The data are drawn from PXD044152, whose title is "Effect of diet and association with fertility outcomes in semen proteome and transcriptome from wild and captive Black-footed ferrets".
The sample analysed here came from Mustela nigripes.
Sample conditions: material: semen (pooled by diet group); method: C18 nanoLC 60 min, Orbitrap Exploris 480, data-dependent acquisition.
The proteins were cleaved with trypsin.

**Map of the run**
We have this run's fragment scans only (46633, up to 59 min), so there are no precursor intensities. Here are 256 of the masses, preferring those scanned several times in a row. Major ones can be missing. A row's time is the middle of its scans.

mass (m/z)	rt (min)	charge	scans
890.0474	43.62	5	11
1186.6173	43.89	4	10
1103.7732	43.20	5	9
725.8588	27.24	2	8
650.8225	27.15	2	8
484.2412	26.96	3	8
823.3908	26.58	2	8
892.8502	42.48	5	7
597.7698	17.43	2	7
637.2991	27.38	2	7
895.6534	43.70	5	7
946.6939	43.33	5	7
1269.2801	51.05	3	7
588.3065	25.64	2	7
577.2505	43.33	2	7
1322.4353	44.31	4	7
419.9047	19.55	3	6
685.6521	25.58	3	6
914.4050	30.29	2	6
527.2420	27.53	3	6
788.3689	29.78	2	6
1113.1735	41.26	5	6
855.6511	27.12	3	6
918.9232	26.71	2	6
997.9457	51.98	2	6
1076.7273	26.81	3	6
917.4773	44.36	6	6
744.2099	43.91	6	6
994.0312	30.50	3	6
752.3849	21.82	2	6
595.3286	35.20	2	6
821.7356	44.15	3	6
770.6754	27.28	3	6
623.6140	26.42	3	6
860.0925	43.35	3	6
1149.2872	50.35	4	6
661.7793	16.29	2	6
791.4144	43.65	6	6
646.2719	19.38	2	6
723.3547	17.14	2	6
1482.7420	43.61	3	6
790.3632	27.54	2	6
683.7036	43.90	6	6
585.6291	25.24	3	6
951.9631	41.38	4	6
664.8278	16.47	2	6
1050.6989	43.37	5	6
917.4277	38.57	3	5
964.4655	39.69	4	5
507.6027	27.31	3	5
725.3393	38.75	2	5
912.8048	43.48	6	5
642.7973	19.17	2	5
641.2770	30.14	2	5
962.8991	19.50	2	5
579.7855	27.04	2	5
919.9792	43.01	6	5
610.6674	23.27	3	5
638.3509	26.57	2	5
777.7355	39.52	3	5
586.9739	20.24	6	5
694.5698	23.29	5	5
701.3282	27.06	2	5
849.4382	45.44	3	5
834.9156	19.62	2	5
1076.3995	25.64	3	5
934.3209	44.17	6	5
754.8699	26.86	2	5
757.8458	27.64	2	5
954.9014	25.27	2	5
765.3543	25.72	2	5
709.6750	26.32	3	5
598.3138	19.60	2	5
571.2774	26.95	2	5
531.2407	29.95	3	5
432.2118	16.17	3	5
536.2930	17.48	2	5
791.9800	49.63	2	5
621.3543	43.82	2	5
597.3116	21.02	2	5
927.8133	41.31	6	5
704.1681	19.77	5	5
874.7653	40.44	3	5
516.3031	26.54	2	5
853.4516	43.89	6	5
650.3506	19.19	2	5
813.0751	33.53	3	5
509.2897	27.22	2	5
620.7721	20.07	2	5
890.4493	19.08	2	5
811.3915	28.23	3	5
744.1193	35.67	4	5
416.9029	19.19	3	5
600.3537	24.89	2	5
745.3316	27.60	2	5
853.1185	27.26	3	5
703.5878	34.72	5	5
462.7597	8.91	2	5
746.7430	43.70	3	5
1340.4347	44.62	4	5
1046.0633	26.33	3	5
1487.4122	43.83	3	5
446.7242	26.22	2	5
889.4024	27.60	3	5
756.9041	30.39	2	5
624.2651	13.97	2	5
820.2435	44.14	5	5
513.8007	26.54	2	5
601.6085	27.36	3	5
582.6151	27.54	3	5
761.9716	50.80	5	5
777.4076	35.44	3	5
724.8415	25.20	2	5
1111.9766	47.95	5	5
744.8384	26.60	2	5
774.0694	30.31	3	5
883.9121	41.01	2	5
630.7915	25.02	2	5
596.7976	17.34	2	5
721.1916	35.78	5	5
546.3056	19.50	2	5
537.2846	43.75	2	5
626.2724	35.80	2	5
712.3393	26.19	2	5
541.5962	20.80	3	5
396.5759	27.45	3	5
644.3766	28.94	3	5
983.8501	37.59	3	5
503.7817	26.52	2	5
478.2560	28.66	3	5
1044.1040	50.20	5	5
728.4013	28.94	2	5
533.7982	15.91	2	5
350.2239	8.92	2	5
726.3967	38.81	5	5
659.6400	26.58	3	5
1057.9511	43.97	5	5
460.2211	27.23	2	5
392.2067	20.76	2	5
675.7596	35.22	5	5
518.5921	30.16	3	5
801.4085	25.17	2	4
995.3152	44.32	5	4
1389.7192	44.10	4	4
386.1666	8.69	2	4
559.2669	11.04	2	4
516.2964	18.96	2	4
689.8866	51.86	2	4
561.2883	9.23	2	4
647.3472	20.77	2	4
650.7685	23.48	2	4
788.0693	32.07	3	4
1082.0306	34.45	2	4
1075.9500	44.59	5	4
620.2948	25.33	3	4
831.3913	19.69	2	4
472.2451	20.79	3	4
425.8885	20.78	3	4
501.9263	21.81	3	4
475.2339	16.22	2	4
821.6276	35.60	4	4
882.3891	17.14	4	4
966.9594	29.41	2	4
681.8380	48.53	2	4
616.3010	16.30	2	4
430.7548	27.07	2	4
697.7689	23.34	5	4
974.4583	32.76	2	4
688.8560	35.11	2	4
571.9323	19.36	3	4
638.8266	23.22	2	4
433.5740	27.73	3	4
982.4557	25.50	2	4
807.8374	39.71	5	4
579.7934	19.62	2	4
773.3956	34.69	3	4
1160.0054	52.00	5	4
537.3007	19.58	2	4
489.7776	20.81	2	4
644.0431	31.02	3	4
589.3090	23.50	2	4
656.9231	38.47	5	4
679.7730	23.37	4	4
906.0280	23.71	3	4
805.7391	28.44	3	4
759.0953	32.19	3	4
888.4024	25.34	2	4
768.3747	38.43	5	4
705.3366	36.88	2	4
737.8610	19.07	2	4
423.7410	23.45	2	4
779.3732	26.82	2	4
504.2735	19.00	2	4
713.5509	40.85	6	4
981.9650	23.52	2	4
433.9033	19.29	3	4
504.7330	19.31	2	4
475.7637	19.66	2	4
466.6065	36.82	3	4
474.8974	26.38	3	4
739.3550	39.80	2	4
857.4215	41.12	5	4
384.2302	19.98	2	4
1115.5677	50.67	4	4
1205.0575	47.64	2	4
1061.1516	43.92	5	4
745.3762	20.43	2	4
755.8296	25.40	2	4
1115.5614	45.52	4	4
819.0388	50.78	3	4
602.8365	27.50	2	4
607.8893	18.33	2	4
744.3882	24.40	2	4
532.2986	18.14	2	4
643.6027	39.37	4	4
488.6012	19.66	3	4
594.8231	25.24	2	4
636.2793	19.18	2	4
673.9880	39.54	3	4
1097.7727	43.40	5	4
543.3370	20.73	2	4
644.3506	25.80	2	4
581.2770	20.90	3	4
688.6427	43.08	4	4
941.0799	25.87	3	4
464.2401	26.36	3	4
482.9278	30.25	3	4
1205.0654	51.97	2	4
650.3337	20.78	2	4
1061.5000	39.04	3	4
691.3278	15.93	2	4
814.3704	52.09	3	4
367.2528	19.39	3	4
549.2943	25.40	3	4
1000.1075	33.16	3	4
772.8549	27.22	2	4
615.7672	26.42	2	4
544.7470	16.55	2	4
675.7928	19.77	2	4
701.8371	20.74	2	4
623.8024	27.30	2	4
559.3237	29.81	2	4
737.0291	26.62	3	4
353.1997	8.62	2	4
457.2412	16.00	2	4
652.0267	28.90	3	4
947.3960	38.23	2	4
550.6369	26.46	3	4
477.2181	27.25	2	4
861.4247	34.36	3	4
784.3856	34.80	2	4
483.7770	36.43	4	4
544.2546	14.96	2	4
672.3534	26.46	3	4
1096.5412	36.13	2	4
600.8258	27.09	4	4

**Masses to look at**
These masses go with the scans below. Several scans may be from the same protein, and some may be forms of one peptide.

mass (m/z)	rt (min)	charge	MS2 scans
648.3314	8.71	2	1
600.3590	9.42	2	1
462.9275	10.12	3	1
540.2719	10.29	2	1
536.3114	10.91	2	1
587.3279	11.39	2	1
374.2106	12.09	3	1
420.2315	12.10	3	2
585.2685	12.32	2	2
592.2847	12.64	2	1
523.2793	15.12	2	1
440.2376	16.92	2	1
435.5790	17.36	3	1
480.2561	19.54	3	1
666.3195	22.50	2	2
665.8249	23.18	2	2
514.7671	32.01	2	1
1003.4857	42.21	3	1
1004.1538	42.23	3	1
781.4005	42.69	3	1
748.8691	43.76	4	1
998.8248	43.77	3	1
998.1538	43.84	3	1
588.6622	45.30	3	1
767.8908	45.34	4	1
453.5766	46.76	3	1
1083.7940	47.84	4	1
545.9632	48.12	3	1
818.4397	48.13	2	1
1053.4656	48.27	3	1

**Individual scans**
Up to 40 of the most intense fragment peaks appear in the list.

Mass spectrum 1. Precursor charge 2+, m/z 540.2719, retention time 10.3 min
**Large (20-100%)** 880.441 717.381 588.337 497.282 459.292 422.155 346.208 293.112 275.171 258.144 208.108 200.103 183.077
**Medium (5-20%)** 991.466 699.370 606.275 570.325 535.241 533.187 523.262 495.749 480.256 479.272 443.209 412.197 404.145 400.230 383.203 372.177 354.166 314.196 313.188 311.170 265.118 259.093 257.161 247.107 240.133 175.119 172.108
Labelled peaks:
mz,ion
172.108,a_2
183.077,b_2-NH3
200.103,b_2
257.161,y_2-H2O
258.144,y_2-NH3
259.093,int EE
265.118,int YE-CO
275.171,y_2
293.112,int YE
313.188,int IAQ
346.208,y_3
354.166,int EEI-H2O
372.177,int EEI
404.145,int YEE-H2O
422.155,int YEE
459.292,y_4
495.749,y_8-H2O++
535.241,int YEEI
570.325,y_5-H2O
588.337,y_5
699.370,y_6-H2O
717.381,y_6
880.441,y_7
991.466,y_8-NH3
Best hit: AQYEEIAQK
Confidence: 99%

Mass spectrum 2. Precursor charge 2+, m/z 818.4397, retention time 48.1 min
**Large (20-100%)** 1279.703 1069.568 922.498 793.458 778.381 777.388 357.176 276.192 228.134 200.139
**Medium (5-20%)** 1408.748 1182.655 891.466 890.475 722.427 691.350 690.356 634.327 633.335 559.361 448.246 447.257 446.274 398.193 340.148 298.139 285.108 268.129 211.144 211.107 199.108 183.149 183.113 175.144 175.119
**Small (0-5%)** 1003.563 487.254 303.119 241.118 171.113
Labelled peaks:
mz,ion
175.119,y_1
183.149,int PL-CO
200.139,a_2
211.107,b_2-NH3
211.144,int PL
228.134,b_2
340.148,b_3-NH3
357.176,b_3
446.274,y_4
487.254,int EPLF
559.361,y_5
722.427,y_6
793.458,y_7
922.498,y_8
1069.568,y_9
1182.655,y_10
1279.703,y_11
1408.748,y_12
Best hit: NLEPLFEAYISALR
Confidence: 99%

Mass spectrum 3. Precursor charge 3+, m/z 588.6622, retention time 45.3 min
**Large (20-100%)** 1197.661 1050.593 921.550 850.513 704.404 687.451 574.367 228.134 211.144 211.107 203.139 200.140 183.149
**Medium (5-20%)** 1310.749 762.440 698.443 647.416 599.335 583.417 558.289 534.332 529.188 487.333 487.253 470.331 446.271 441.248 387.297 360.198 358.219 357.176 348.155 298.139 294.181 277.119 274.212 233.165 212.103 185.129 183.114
Against scan 2, the neutral mass is about 128.10 Da heavier. The peaks in common include scan 2's b_2 and b_3. Moved by the same mass: scan 2's y_4 to 574.367 (y_5 here), y_5 to 687.451 (y_6 here), y_6 to 850.513 (y_7 here), y_7 to 921.550 (y_8 here), y_8 to 1050.593 (y_9 here).
Labelled peaks:
mz,ion
183.149,int PL-CO
185.129,int AL
200.140,a_2
211.107,b_2-NH3
211.144,int PL
228.134,b_2
277.119,int FE
348.155,int FEA
357.176,b_3
487.253,int EPLF
487.333,y_4
558.289,int PLFEA
574.367,y_5
599.335,y_10++
687.451,y_6
704.404,y_12++
850.513,y_7
921.550,y_8
1050.593,y_9
1197.661,y_10
1310.749,y_11
Best hit: NLEPLFEAYISALRK
Confidence: 99%

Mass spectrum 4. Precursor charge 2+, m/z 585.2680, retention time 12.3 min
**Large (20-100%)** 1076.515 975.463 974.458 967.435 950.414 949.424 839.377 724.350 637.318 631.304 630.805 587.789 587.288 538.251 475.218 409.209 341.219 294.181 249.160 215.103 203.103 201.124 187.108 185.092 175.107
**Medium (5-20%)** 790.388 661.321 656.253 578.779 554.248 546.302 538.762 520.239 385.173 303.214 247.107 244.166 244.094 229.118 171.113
Labelled peaks:
mz,ion
175.107,a_2
185.092,b_2-H2O
187.108,int SV
201.124,int VE-CO
203.103,b_2
229.118,int VE
244.094,int QD
294.181,y_2
409.209,y_3
475.218,y_8-H2O++
520.239,y_4-H2O
538.251,y_4
637.318,y_5
724.350,y_6
839.377,y_7
949.424,y_8-H2O
950.414,y_8-NH3
967.435,y_8
Best hit: TTQDSVEDFK
Confidence: 99%

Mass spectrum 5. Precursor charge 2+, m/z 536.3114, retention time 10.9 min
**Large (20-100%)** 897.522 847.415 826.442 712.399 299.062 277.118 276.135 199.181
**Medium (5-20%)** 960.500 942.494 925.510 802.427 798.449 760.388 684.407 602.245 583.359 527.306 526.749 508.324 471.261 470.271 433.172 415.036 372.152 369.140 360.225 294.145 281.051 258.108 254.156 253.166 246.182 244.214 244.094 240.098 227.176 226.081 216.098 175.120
Labelled peaks:
mz,ion
246.182,y_2
253.166,b_2-NH3
360.225,y_3
470.271,b_4
471.261,y_4-H2O
527.306,precursor-H2O++
583.359,b_5
684.407,a_6
712.399,b_6
798.449,a_7
802.427,y_7
826.442,b_7
897.522,a_8
925.510,b_8
Best hit: LRAEIENVK
Confidence: 99%

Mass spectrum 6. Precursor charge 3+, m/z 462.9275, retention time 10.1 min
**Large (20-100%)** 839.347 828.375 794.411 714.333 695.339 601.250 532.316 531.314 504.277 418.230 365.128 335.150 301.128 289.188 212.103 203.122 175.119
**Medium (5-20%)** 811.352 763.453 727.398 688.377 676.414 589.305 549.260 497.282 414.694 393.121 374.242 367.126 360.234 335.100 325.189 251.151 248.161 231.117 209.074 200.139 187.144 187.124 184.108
Labelled peaks:
mz,ion
175.119,y_1
360.234,y_3
589.305,y_5
688.377,y_6
Best hit: KQLDTLVNDKGR
Confidence: 55%

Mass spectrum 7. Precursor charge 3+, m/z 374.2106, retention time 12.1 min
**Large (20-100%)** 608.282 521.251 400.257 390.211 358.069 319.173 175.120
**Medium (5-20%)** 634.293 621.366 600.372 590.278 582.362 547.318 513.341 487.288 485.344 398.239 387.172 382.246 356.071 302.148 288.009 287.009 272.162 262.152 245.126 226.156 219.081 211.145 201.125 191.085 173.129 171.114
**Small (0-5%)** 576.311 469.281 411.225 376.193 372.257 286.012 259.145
Labelled peaks:
mz,ion
173.129,int SI-CO
175.120,y_1
191.085,int SM-CO
201.125,int SI
219.081,int SM
245.126,y_2-NH3
262.152,y_2
272.162,int SIA
302.148,y_3-NH3
319.173,y_3
382.246,b_4-H2O
390.211,y_4
400.257,b_4
485.344,a_5
513.341,b_5
521.251,y_5
582.362,b_6-H2O
590.278,y_6-H2O
600.372,b_6
608.282,y_6
Best hit: KSIAISMAGSR
Confidence: 99%

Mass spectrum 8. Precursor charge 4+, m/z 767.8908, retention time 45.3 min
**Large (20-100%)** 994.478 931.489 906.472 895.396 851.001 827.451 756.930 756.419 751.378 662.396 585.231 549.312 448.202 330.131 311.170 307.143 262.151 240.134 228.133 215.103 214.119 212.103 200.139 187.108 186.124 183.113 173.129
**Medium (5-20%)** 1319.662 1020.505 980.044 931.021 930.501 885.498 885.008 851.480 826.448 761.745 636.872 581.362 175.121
Labelled peaks:
mz,ion
175.121,y_1
187.108,a_2
215.103,b_2
330.131,b_3
549.312,y_4
662.396,y_5
906.472,y_7
930.501,y_16++
1020.505,y_8
1319.662,y_11
Best hit: DVDAAYMSKVELEAKVDALNDEINFLR
Confidence: 90%

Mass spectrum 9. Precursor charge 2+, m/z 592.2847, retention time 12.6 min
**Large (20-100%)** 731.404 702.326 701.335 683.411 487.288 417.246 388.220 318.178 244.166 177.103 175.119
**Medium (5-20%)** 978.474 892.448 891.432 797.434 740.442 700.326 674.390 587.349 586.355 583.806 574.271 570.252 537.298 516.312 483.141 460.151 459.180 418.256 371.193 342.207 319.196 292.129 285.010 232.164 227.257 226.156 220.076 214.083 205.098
Labelled peaks:
mz,ion
177.103,a_2
205.098,b_2
292.129,b_3
318.178,y_4
417.246,y_5
516.312,y_6
587.349,y_7
674.390,y_8
731.404,y_9
891.432,y_10
978.474,y_11
Best hit: GFSC(cam)GSAVVGGGK isolated at M+1
Confidence: 99%

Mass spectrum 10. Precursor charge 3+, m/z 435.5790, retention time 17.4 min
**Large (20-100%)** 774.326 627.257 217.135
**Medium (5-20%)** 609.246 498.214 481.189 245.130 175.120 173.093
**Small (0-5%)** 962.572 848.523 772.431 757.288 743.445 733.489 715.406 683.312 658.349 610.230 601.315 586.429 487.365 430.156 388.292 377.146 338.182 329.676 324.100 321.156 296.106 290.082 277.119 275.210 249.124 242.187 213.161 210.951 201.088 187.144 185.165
Labelled peaks:
mz,ion
275.210,y_2
388.292,y_3
487.365,y_4
586.429,y_5
733.489,y_6
848.523,y_7
962.572,y_8
Best hit: AAAENDFVVLKK
Confidence: 90%

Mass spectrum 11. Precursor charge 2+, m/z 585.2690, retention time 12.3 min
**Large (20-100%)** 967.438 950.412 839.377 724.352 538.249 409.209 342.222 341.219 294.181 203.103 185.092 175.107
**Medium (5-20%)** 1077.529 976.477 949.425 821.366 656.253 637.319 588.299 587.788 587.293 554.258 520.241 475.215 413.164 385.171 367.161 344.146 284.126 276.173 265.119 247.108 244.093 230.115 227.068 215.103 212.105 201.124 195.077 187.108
The same precursor as scan 4 and at about the same time. Recurring here: that scan's b_2, y_2, y_3, y_4, y_5, y_6, y_7 and y_8.
Labelled peaks:
mz,ion
175.107,a_2
185.092,b_2-H2O
187.108,int SV
203.103,b_2
212.105,int TQ-H2O
230.115,int TQ
244.093,int QD
276.173,y_2-H2O
294.181,y_2
344.146,int VED
409.209,y_3
475.215,y_8-H2O++
520.241,y_4-H2O
538.249,y_4
637.319,y_5
724.352,y_6
821.366,y_7-H2O
839.377,y_7
949.425,y_8-H2O
950.412,y_8-NH3
967.438,y_8
Best hit: TTQDSVEDFK
Confidence: 99%

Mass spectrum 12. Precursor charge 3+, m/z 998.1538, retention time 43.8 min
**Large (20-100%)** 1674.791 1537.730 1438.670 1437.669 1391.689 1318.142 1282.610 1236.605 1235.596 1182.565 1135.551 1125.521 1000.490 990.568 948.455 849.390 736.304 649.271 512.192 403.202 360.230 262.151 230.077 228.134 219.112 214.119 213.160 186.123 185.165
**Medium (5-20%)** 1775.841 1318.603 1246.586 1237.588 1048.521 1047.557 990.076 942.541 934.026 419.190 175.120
Labelled peaks:
mz,ion
175.120,y_1
185.165,a_2
213.160,b_2
219.112,int FA
230.077,int DN
360.230,b_3
403.202,y_3
419.190,int FAAE
649.271,y_5
736.304,y_6
849.390,y_7
948.455,y_8
1235.596,y_11
1236.605,y_11 isotope
1237.588,y_22-NH3++
1437.669,y_13
1438.670,y_26-NH3++
Best hit: VLFAAELSQMQTHVSDTSVVLSMDNNR
Confidence: 90%

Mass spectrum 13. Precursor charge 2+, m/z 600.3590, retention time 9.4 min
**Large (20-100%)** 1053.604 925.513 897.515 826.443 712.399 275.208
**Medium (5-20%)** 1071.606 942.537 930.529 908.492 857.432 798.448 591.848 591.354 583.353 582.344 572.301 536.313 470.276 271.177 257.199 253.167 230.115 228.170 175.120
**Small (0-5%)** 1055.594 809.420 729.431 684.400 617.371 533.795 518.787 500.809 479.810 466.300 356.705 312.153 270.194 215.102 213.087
Compared with scan 5, this peptide measures about 128.10 Da heavier. The peaks in common include scan 5's b_4, b_5, b_6, b_7 and b_8. Shifted by that mass: scan 5's y_7 to 930.529 (y_8 here).
Labelled peaks:
mz,ion
228.170,int VK
253.167,b_2-NH3
257.199,y_2-H2O
270.194,b_2
275.208,y_2
356.705,b_6++
470.276,b_4
518.787,b_9-NH3++
583.353,b_5
591.354,precursor-H2O++
591.848,precursor-NH3++
617.371,y_5
712.399,b_6
798.448,a_7
809.420,b_7-NH3
826.443,b_7
897.515,a_8
908.492,b_8-NH3
925.513,b_8
930.529,y_8
1053.604,b_9
Best hit: LRAEIENVKK
Confidence: 99%

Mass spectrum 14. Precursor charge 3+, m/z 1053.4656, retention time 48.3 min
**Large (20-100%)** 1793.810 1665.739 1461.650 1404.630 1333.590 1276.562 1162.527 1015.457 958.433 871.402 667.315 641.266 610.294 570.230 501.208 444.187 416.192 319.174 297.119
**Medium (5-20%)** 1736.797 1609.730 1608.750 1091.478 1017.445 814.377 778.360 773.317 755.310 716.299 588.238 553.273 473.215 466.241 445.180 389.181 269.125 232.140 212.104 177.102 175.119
Labelled peaks:
mz,ion
175.119,y_1
212.104,a_3
232.140,y_2
269.125,a_4
297.119,b_4
319.174,y_3
389.181,int PGSF
416.192,a_5
444.187,b_5
466.241,y_4
473.215,a_6
501.208,b_6
553.273,y_5
570.230,b_7-H2O
588.238,b_7
610.294,y_6
641.266,b_8-H2O
667.315,y_7
716.299,b_9
755.310,b_10-H2O
773.317,b_10
814.377,y_8
871.402,y_9
958.433,y_10
1015.457,y_11
1091.478,y_24++
1162.527,y_12
1276.562,y_13
1333.590,y_14
1404.630,y_15
1461.650,y_16
1665.739,y_18
1793.810,y_20
Best hit: (pyro)-QGAGFGSAGGFGPGSFGAGFGAGNFGSGFGGSFSGR
Confidence: 99%

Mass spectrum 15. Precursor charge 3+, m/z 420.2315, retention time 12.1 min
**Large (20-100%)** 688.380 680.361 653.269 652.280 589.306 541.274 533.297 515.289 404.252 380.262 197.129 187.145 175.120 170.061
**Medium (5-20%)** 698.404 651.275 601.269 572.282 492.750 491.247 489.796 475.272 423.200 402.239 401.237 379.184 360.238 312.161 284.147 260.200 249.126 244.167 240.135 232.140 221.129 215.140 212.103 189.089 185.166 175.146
Labelled peaks:
mz,ion
175.120,y_1
232.140,y_2
360.238,y_3
401.237,y_7++
475.272,y_4
572.282,y_5-NH3
589.306,y_5
688.380,y_6
Best hit: QLDTLVNDKGR
Confidence: 99%

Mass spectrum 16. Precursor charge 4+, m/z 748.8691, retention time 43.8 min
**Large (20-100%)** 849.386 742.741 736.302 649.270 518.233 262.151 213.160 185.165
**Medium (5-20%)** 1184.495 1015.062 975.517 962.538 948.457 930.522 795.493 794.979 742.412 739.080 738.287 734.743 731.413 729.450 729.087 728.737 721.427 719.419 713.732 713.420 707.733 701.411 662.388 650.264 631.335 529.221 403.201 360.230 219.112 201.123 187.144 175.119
The same neutral mass as scan 12, at another charge and at about the same time. Shared peaks include scan 12's b_2, b_3, y_1, y_3, y_5, y_6, y_7 and y_8.
Labelled peaks:
mz,ion
175.119,y_1
185.165,a_2
201.123,int LS
213.160,b_2
219.112,int FA
360.230,b_3
403.201,y_3
518.233,y_4
631.335,b_6
649.270,y_5
736.302,y_6
849.386,y_7
948.457,y_8
Best hit: VLFAAELSQMQTHVSDTSVVLSMDNNR
Confidence: 90%

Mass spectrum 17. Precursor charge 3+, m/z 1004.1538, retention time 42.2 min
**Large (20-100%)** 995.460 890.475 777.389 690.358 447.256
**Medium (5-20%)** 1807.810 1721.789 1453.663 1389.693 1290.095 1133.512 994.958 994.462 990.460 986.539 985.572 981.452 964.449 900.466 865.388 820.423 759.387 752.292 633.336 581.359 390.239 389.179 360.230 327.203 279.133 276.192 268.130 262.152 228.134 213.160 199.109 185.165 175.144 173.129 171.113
Labelled peaks:
mz,ion
185.165,a_2
213.160,b_2
360.230,b_3
865.388,y_7
964.449,y_8
1133.512,y_20++
1290.095,y_23++
1453.663,y_13
Best hit: VLFAAELSQMQ(deam)THVSDTSVVLSM(ox)DNNR isolated at M+1
Confidence: 40%
Close rivals: VLFAAELSQ(deam)MQTHVSDTSVVLSM(ox)DNNR isolated at M+1 (prob. 35%); VLFAAELSQMQTHVSDTSVVLSM(ox)DNNR isolated at M+2 (prob. 15%)

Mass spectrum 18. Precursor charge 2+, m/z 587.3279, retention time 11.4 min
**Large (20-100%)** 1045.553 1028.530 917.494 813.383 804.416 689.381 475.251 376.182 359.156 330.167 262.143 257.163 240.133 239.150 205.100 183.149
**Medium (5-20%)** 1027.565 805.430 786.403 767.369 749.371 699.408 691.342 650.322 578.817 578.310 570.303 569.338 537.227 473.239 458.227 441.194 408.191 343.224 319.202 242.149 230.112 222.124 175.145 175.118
Labelled peaks:
mz,ion
239.150,b_2-H2O
240.133,b_2-NH3
242.149,int QL
257.163,b_2
262.143,y_2
330.167,int LDT
359.156,y_3-NH3
376.182,y_3
458.227,y_4-NH3
475.251,y_4
578.817,precursor-NH3++
689.381,y_6
699.408,b_6
786.403,y_7-H2O
804.416,y_7
917.494,y_8
1028.530,y_9-NH3
1045.553,y_9
Best hit: KQLDTLVNDK
Confidence: 99%

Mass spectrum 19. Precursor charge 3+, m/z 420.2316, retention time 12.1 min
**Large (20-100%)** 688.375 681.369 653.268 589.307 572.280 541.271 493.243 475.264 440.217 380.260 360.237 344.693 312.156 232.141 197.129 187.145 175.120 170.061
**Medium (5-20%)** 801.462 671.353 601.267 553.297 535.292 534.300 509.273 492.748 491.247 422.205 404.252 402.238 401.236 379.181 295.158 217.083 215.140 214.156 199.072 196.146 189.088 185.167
Same precursor as scan 15 and at about the same time. Shared peaks include that scan's y_1, y_2, y_3, y_4, y_5, y_6 and y_7++.
Labelled peaks:
mz,ion
175.120,y_1
187.145,int TL-CO
189.088,int DT-CO
197.129,int TL-H2O
199.072,int DT-H2O
214.156,a_2
215.140,int TL
217.083,int DT
232.141,y_2
295.158,y_5++
344.693,y_6++
360.237,y_3
401.236,y_7++
440.217,b_4-H2O
475.264,y_4
509.273,y_9++
553.297,b_5-H2O
572.280,y_5-NH3
589.307,y_5
671.353,y_6-NH3
688.375,y_6
801.462,y_7
Best hit: QLDTLVNDKGR
Confidence: 99%

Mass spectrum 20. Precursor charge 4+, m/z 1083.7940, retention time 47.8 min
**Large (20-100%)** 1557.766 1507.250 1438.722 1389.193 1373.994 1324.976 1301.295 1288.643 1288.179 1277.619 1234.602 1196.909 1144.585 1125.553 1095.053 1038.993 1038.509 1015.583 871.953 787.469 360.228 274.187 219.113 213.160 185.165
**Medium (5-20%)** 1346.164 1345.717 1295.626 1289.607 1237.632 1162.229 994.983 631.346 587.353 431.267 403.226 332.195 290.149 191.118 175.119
Compared with scan 16, this peptide measures about 1339.70 Da heavier. Shared peaks include scan 16's b_2, b_3, b_6 and y_1.
Labelled peaks:
mz,ion
175.119,y_1
185.165,a_2
191.118,int FA-CO
213.160,b_2
219.113,int FA
274.187,y_2
290.149,int FAA
332.195,int LFA
360.228,b_3
403.226,y_3
431.267,b_4
587.353,y_5
631.346,b_6
787.469,y_7
871.953,y_15++
994.983,y_17++
1015.583,y_9
1038.509,y_18++
1095.053,y_19++
1144.585,y_20++
1196.909,y_32+++
1234.602,y_33+++
1237.632,y_22++
1277.619,y_34+++
1288.179,y_23++
1295.626,b_24++
1301.295,y_35+++
1324.976,y_36+++
1373.994,y_37+++
1389.193,y_25++
1438.722,y_26++
1507.250,y_27++
1557.766,y_28++
Best hit: VLFAAELSQMQTHVSDTSVVLSMDNNRDLDLDSIIAEVR
Confidence: 99%

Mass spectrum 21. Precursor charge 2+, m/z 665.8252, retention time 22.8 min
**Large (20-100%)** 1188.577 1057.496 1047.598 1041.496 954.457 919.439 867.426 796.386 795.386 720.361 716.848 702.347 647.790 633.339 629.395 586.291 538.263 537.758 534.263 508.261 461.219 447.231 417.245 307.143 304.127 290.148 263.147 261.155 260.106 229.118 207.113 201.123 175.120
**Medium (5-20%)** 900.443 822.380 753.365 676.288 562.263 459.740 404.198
Labelled peaks:
mz,ion
175.120,y_1
290.148,b_3
447.231,y_5
534.263,y_6
633.339,y_7
702.347,y_8-H2O
720.361,y_8
867.426,y_9
954.457,y_10
1041.496,y_11
1188.577,y_12
Best hit: AAFSSFSVSGGTGR
Confidence: 99%

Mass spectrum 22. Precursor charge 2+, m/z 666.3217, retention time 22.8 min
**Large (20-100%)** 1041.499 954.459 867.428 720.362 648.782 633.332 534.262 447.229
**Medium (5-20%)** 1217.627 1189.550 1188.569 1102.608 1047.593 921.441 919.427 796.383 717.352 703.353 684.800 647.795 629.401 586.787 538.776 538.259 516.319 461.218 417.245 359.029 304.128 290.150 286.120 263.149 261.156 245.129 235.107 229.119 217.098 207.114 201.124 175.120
Labelled peaks:
mz,ion
175.120,y_1
207.114,int FS-CO
217.098,int FS-H2O
235.107,int FS
290.150,b_3
447.229,y_5
534.262,y_6
633.332,y_7
720.362,y_8
867.428,y_9
954.459,y_10
1041.499,y_11
1188.569,y_12
Best hit: AAFSSFSVSGGTGR isolated at M+1
Confidence: 99%

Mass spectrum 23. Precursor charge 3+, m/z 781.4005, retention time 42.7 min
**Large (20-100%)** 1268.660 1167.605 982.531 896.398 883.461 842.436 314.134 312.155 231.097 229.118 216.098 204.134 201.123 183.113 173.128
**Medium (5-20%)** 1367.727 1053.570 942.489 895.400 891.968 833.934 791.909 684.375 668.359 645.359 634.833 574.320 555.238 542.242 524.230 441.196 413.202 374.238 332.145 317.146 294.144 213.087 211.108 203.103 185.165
Labelled peaks:
mz,ion
201.123,a_2
203.103,int TE-CO
204.134,y_2
211.108,b_2-H2O
213.087,int TE-H2O
216.098,int TN
229.118,b_2
231.097,int TE
312.155,b_3-H2O
314.134,int TET-H2O
317.146,int TNT
332.145,int TET
374.238,y_4
441.196,b_4-H2O
542.242,b_5-H2O
574.320,y_6
634.833,y_13++
645.359,y_7
684.375,y_14++
791.909,y_16++
842.436,y_17++
883.461,y_9
891.968,y_18++
942.489,y_19++
982.531,y_10
1053.570,y_11
1167.605,y_12
1268.660,y_13
1367.727,y_14
Best hit: EVTETVTNTVTNAVTHAAEGLGK
Confidence: 99%

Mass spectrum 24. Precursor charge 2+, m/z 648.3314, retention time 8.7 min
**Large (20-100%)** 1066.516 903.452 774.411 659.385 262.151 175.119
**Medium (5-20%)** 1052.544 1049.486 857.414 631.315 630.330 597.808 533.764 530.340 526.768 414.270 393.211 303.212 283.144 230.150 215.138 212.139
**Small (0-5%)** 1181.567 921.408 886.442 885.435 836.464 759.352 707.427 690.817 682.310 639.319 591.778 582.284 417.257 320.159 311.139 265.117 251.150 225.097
Labelled peaks:
mz,ion
175.119,y_1
212.139,b_2-H2O
230.150,b_2
303.212,y_2
393.211,b_3
417.257,y_3
530.340,y_4
533.764,y_8++
597.808,y_9++
639.319,precursor-H2O++
659.385,y_5
774.411,y_6
885.435,y_7-H2O
903.452,y_7
1049.486,y_8-NH3
1066.516,y_8
Best hit: TKYEDEINKR
Confidence: 99%

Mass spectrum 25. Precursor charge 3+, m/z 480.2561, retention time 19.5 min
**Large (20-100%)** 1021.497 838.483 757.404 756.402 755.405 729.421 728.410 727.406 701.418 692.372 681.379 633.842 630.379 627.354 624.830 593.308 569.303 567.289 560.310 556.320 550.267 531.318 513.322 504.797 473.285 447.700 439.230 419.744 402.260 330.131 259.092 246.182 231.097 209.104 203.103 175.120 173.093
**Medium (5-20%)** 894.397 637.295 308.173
Labelled peaks:
mz,ion
173.093,b_2
246.182,y_2
308.173,int AVH
330.131,int EEA
419.744,y_8++
504.797,y_10++
531.318,y_5
560.310,y_11-H2O++
624.830,y_12-H2O++
630.379,y_6
633.842,y_12++
701.418,y_7
838.483,y_8
Best hit: ATEEAVHAVEGVVK
Confidence: 99%

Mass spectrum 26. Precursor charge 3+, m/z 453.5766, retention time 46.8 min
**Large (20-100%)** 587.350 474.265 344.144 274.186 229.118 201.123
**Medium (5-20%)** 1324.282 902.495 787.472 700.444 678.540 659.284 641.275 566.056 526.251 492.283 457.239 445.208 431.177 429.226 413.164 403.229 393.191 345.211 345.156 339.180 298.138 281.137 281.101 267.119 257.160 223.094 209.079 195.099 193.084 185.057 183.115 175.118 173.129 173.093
Relative to scan 20, this peptide measures about 2973.44 Da lighter. Shared peaks include scan 20's y_1, y_2, y_3, y_5 and y_7.
Labelled peaks:
mz,ion
175.118,y_1
201.123,a_2
229.118,b_2
257.160,y_2-NH3
274.186,y_2
344.144,b_3
403.229,y_3
431.177,int DLDS
457.239,y_4-NH3
474.265,y_4
587.350,y_5
641.275,b_6-H2O
659.284,b_6
700.444,y_6
787.472,y_7
902.495,y_8
Best hit: DLDLDSIIAEVR
Confidence: 99%

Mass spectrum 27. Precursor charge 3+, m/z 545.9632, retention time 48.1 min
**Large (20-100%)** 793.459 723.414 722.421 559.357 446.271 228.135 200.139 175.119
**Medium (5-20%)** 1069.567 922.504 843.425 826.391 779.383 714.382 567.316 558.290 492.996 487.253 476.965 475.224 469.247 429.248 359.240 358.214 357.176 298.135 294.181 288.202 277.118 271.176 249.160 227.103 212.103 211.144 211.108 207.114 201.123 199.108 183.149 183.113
Same neutral mass as scan 2, at another charge and at about the same time. The peaks in common include scan 2's b_3, y_1, y_4, y_5, y_6, y_7, y_8 and y_9.
Labelled peaks:
mz,ion
175.119,y_1
183.113,int IS-H2O
183.149,int PL-CO
199.108,int EP-CO
200.139,a_2
201.123,int IS
211.108,b_2-NH3
211.144,int PL
227.103,int EP
228.135,b_2
271.176,y_2-NH3
277.118,int FE
288.202,y_2
357.176,b_3
358.214,int PLF
359.240,y_3
429.248,y_4-NH3
446.271,y_4
487.253,int EPLF
558.290,int PLFEA
559.357,y_5
567.316,b_5
714.382,b_6
722.421,y_6
793.459,y_7
826.391,b_7-NH3
843.425,b_7
922.504,y_8
1069.567,y_9
Best hit: NLEPLFEAYISALR
Confidence: 99%

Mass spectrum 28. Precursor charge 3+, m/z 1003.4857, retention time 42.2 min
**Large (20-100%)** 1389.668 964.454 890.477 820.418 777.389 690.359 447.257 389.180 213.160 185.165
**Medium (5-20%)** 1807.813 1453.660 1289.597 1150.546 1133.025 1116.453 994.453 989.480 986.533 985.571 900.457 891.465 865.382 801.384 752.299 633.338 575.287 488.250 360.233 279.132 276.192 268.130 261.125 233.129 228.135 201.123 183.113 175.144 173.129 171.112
Against scan 16, the neutral mass is about 15.99 Da heavier. The peaks in common include that scan's b_2 and b_3. Shifted by that mass: that scan's y_6 to 752.299, y_7 to 865.382, y_8 to 964.454.
Labelled peaks:
mz,ion
185.165,a_2
213.160,b_2
360.233,b_3
752.299,y_6
801.384,y_7-CH4SO
865.382,y_7
900.457,y_8-CH4SO
964.454,y_8
1133.025,y_20++
1150.546,y_10
1289.597,y_23++
1389.668,y_13-CH4SO
1453.660,y_13
Best hit: VLFAAELSQMQTHVSDTSVVLSM(ox)DNNR
Confidence: 90%

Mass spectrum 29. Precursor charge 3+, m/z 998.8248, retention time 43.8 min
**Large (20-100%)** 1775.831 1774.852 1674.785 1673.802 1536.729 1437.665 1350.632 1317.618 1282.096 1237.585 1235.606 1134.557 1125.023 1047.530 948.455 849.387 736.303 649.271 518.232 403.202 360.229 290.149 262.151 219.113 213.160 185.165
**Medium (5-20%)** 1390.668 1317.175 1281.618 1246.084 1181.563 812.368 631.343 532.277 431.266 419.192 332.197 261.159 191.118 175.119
Labelled peaks:
mz,ion
175.119,y_1
185.165,a_2
191.118,int FA-CO
213.160,b_2
219.113,int FA
261.159,int LF
290.149,int FAA
332.197,int LFA
360.229,b_3
403.202,y_3
419.192,int FAAE
431.266,b_4
518.232,y_4
631.343,b_6
649.271,y_5
736.303,y_6
849.387,y_7
948.455,y_8
1047.530,y_9
1125.023,y_20++
1134.557,y_10
1181.563,y_21++
1235.606,y_11
1237.585,y_22-NH3++
1246.084,y_22++
1281.618,y_23++
1350.632,y_12
1390.668,y_25++
1437.665,y_13
1536.729,y_14
1673.802,y_15
1774.852,y_16
Best hit: VLFAAELSQMQTHVSDTSVVLSMDNNR isolated at M+2
Confidence: 99%

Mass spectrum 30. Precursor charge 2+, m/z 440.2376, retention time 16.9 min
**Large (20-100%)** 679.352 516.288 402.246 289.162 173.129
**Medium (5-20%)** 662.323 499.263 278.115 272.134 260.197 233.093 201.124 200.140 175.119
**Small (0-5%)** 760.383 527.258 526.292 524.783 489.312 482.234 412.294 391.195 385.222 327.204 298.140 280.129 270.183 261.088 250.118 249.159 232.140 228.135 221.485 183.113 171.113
Labelled peaks:
mz,ion
171.113,int LG
173.129,a_2
175.119,y_1
183.113,b_2-H2O
200.140,int NL-CO
201.124,b_2
228.135,int NL
232.140,y_2
250.118,int YN-CO
272.134,y_3-NH3
278.115,int YN
289.162,y_3
385.222,y_4-NH3
391.195,int LYN
402.246,y_4
499.263,y_5-NH3
516.288,y_5
662.323,y_6-NH3
679.352,y_6
Best hit: SLYNLGGR
Confidence: 99%

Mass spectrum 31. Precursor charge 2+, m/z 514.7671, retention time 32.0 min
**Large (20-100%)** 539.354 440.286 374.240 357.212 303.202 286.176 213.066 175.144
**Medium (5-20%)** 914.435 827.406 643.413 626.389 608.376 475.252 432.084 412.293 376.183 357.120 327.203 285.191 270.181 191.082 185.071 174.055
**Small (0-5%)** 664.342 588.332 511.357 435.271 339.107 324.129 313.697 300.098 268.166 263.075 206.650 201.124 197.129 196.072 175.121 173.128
Labelled peaks:
mz,ion
173.128,a_2
175.121,y_1
201.124,b_2
435.271,y_3
664.342,y_5
827.406,y_6
914.435,y_7
Best hit: ISYNDFLR isolated at M+1
Confidence: 85%

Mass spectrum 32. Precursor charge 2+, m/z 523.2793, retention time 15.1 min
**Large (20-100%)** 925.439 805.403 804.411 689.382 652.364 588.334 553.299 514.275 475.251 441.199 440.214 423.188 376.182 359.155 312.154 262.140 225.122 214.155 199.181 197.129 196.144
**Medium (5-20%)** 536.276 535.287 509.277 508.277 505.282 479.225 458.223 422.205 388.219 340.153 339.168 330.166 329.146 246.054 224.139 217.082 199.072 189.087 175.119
Relative to scan 18, this peptide measures about 128.10 Da lighter. Shared peaks include that scan's y_2, y_3, y_4, y_6 and y_7.
Labelled peaks:
mz,ion
189.087,int DT-CO
199.072,int DT-H2O
214.155,a_2
217.082,int DT
224.139,b_2-H2O
225.122,b_2-NH3
262.140,y_2
312.154,int LDT-H2O
329.146,int VND
330.166,int LDT
339.168,b_3-H2O
340.153,b_3-NH3
359.155,y_3-NH3
376.182,y_3
440.214,b_4-H2O
441.199,b_4-NH3
458.223,b_4
475.251,y_4
514.275,precursor-H2O++
553.299,b_5-H2O
588.334,y_5
652.364,b_6-H2O
689.382,y_6
804.411,y_7
Best hit: QLDTLVNDK
Confidence: 99%

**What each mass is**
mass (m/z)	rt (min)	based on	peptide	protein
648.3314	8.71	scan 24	TKYEDEINKR	KRT4 (or a close relative)
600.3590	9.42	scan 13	LRAEIENVKK	KRT4 (or a close relative)
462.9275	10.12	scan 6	KQLDTLVNDKGR (uncertain)	KRT4 (or a close relative), if the peptide is right
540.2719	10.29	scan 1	AQYEEIAQK	KRT4 (or a close relative)
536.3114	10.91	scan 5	LRAEIENVK	KRT4 (or a close relative)
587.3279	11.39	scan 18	KQLDTLVNDK	KRT4 (or a close relative)
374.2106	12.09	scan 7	KSIAISMAGSR	KRT4 (or a close relative)
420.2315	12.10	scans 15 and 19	QLDTLVNDKGR	KRT4 (or a close relative)
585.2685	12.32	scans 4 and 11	TTQDSVEDFK	KRT4 (or a close relative)
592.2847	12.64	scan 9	GFSC(cam)GSAVVGGGK isolated at M+1	KRT4 (or a close relative)
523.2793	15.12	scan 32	QLDTLVNDK	KRT4 (or a close relative)
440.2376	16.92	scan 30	SLYNLGGR	KRT4 (or a close relative)
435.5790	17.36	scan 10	AAAENDFVVLKK	KRT4 (or a close relative)
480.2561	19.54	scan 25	ATEEAVHAVEGVVK	FAM25A
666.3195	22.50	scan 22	AAFSSFSVSGGTGR isolated at M+1	KRT4 (or a close relative)
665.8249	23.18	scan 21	AAFSSFSVSGGTGR	KRT4 (or a close relative)
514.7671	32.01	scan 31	ISYNDFLR isolated at M+1	-
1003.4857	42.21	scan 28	VLFAAELSQMQTHVSDTSVVLSM(ox)DNNR	KRT4 (or a close relative)
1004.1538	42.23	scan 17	VLFAAELSQMQ(deam)THVSDTSVVLSM(ox)DNNR isolated at M+1 (uncertain)	KRT4 (or a close relative)
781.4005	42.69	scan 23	EVTETVTNTVTNAVTHAAEGLGK	FAM25A
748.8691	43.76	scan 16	VLFAAELSQMQTHVSDTSVVLSMDNNR	KRT4 (or a close relative)
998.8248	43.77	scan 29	VLFAAELSQMQTHVSDTSVVLSMDNNR isolated at M+2	KRT4 (or a close relative)
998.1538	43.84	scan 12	VLFAAELSQMQTHVSDTSVVLSMDNNR	KRT4 (or a close relative)
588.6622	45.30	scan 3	NLEPLFEAYISALRK	KRT4 (or a close relative)
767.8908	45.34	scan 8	DVDAAYMSKVELEAKVDALNDEINFLR	KRT4 (or a close relative)
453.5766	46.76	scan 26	DLDLDSIIAEVR	KRT4 (or a close relative)
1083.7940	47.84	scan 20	VLFAAELSQMQTHVSDTSVVLSMDNNRDLDLDSIIAEVR	KRT4 (or a close relative)
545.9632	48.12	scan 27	NLEPLFEAYISALR	KRT4 (or a close relative)
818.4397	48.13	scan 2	NLEPLFEAYISALR	KRT4 (or a close relative)
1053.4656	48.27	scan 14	(pyro)-QGAGFGSAGGFGPGSFGAGFGAGNFGSGFGGSFSGR	KRT4 (or a close relative)

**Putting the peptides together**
- Scans 1, 2, 3, 4, 5, 7, 8, 9, 10, 11, 12, 13, 14, 15, 16, 17, 18, 19, 20, 21, 22, 24, 26, 27, 28, 29, 30 and 32: 20 peptides of Keratin 4 (KRT4, M3Y5M4, Mustela putorius). These scans cover residues 14-26, 28-41, 51-105, 192-217, 224-330 and 374-383 of its 531 residues. Scan 6 may belong here too.
- Scans 23 and 25: 2 peptides of Protein FAM25A (FAM25A, A0A8U0N2S8, Mustela putorius). These scans cover residues 20-33 and 64-86 of its 89 residues.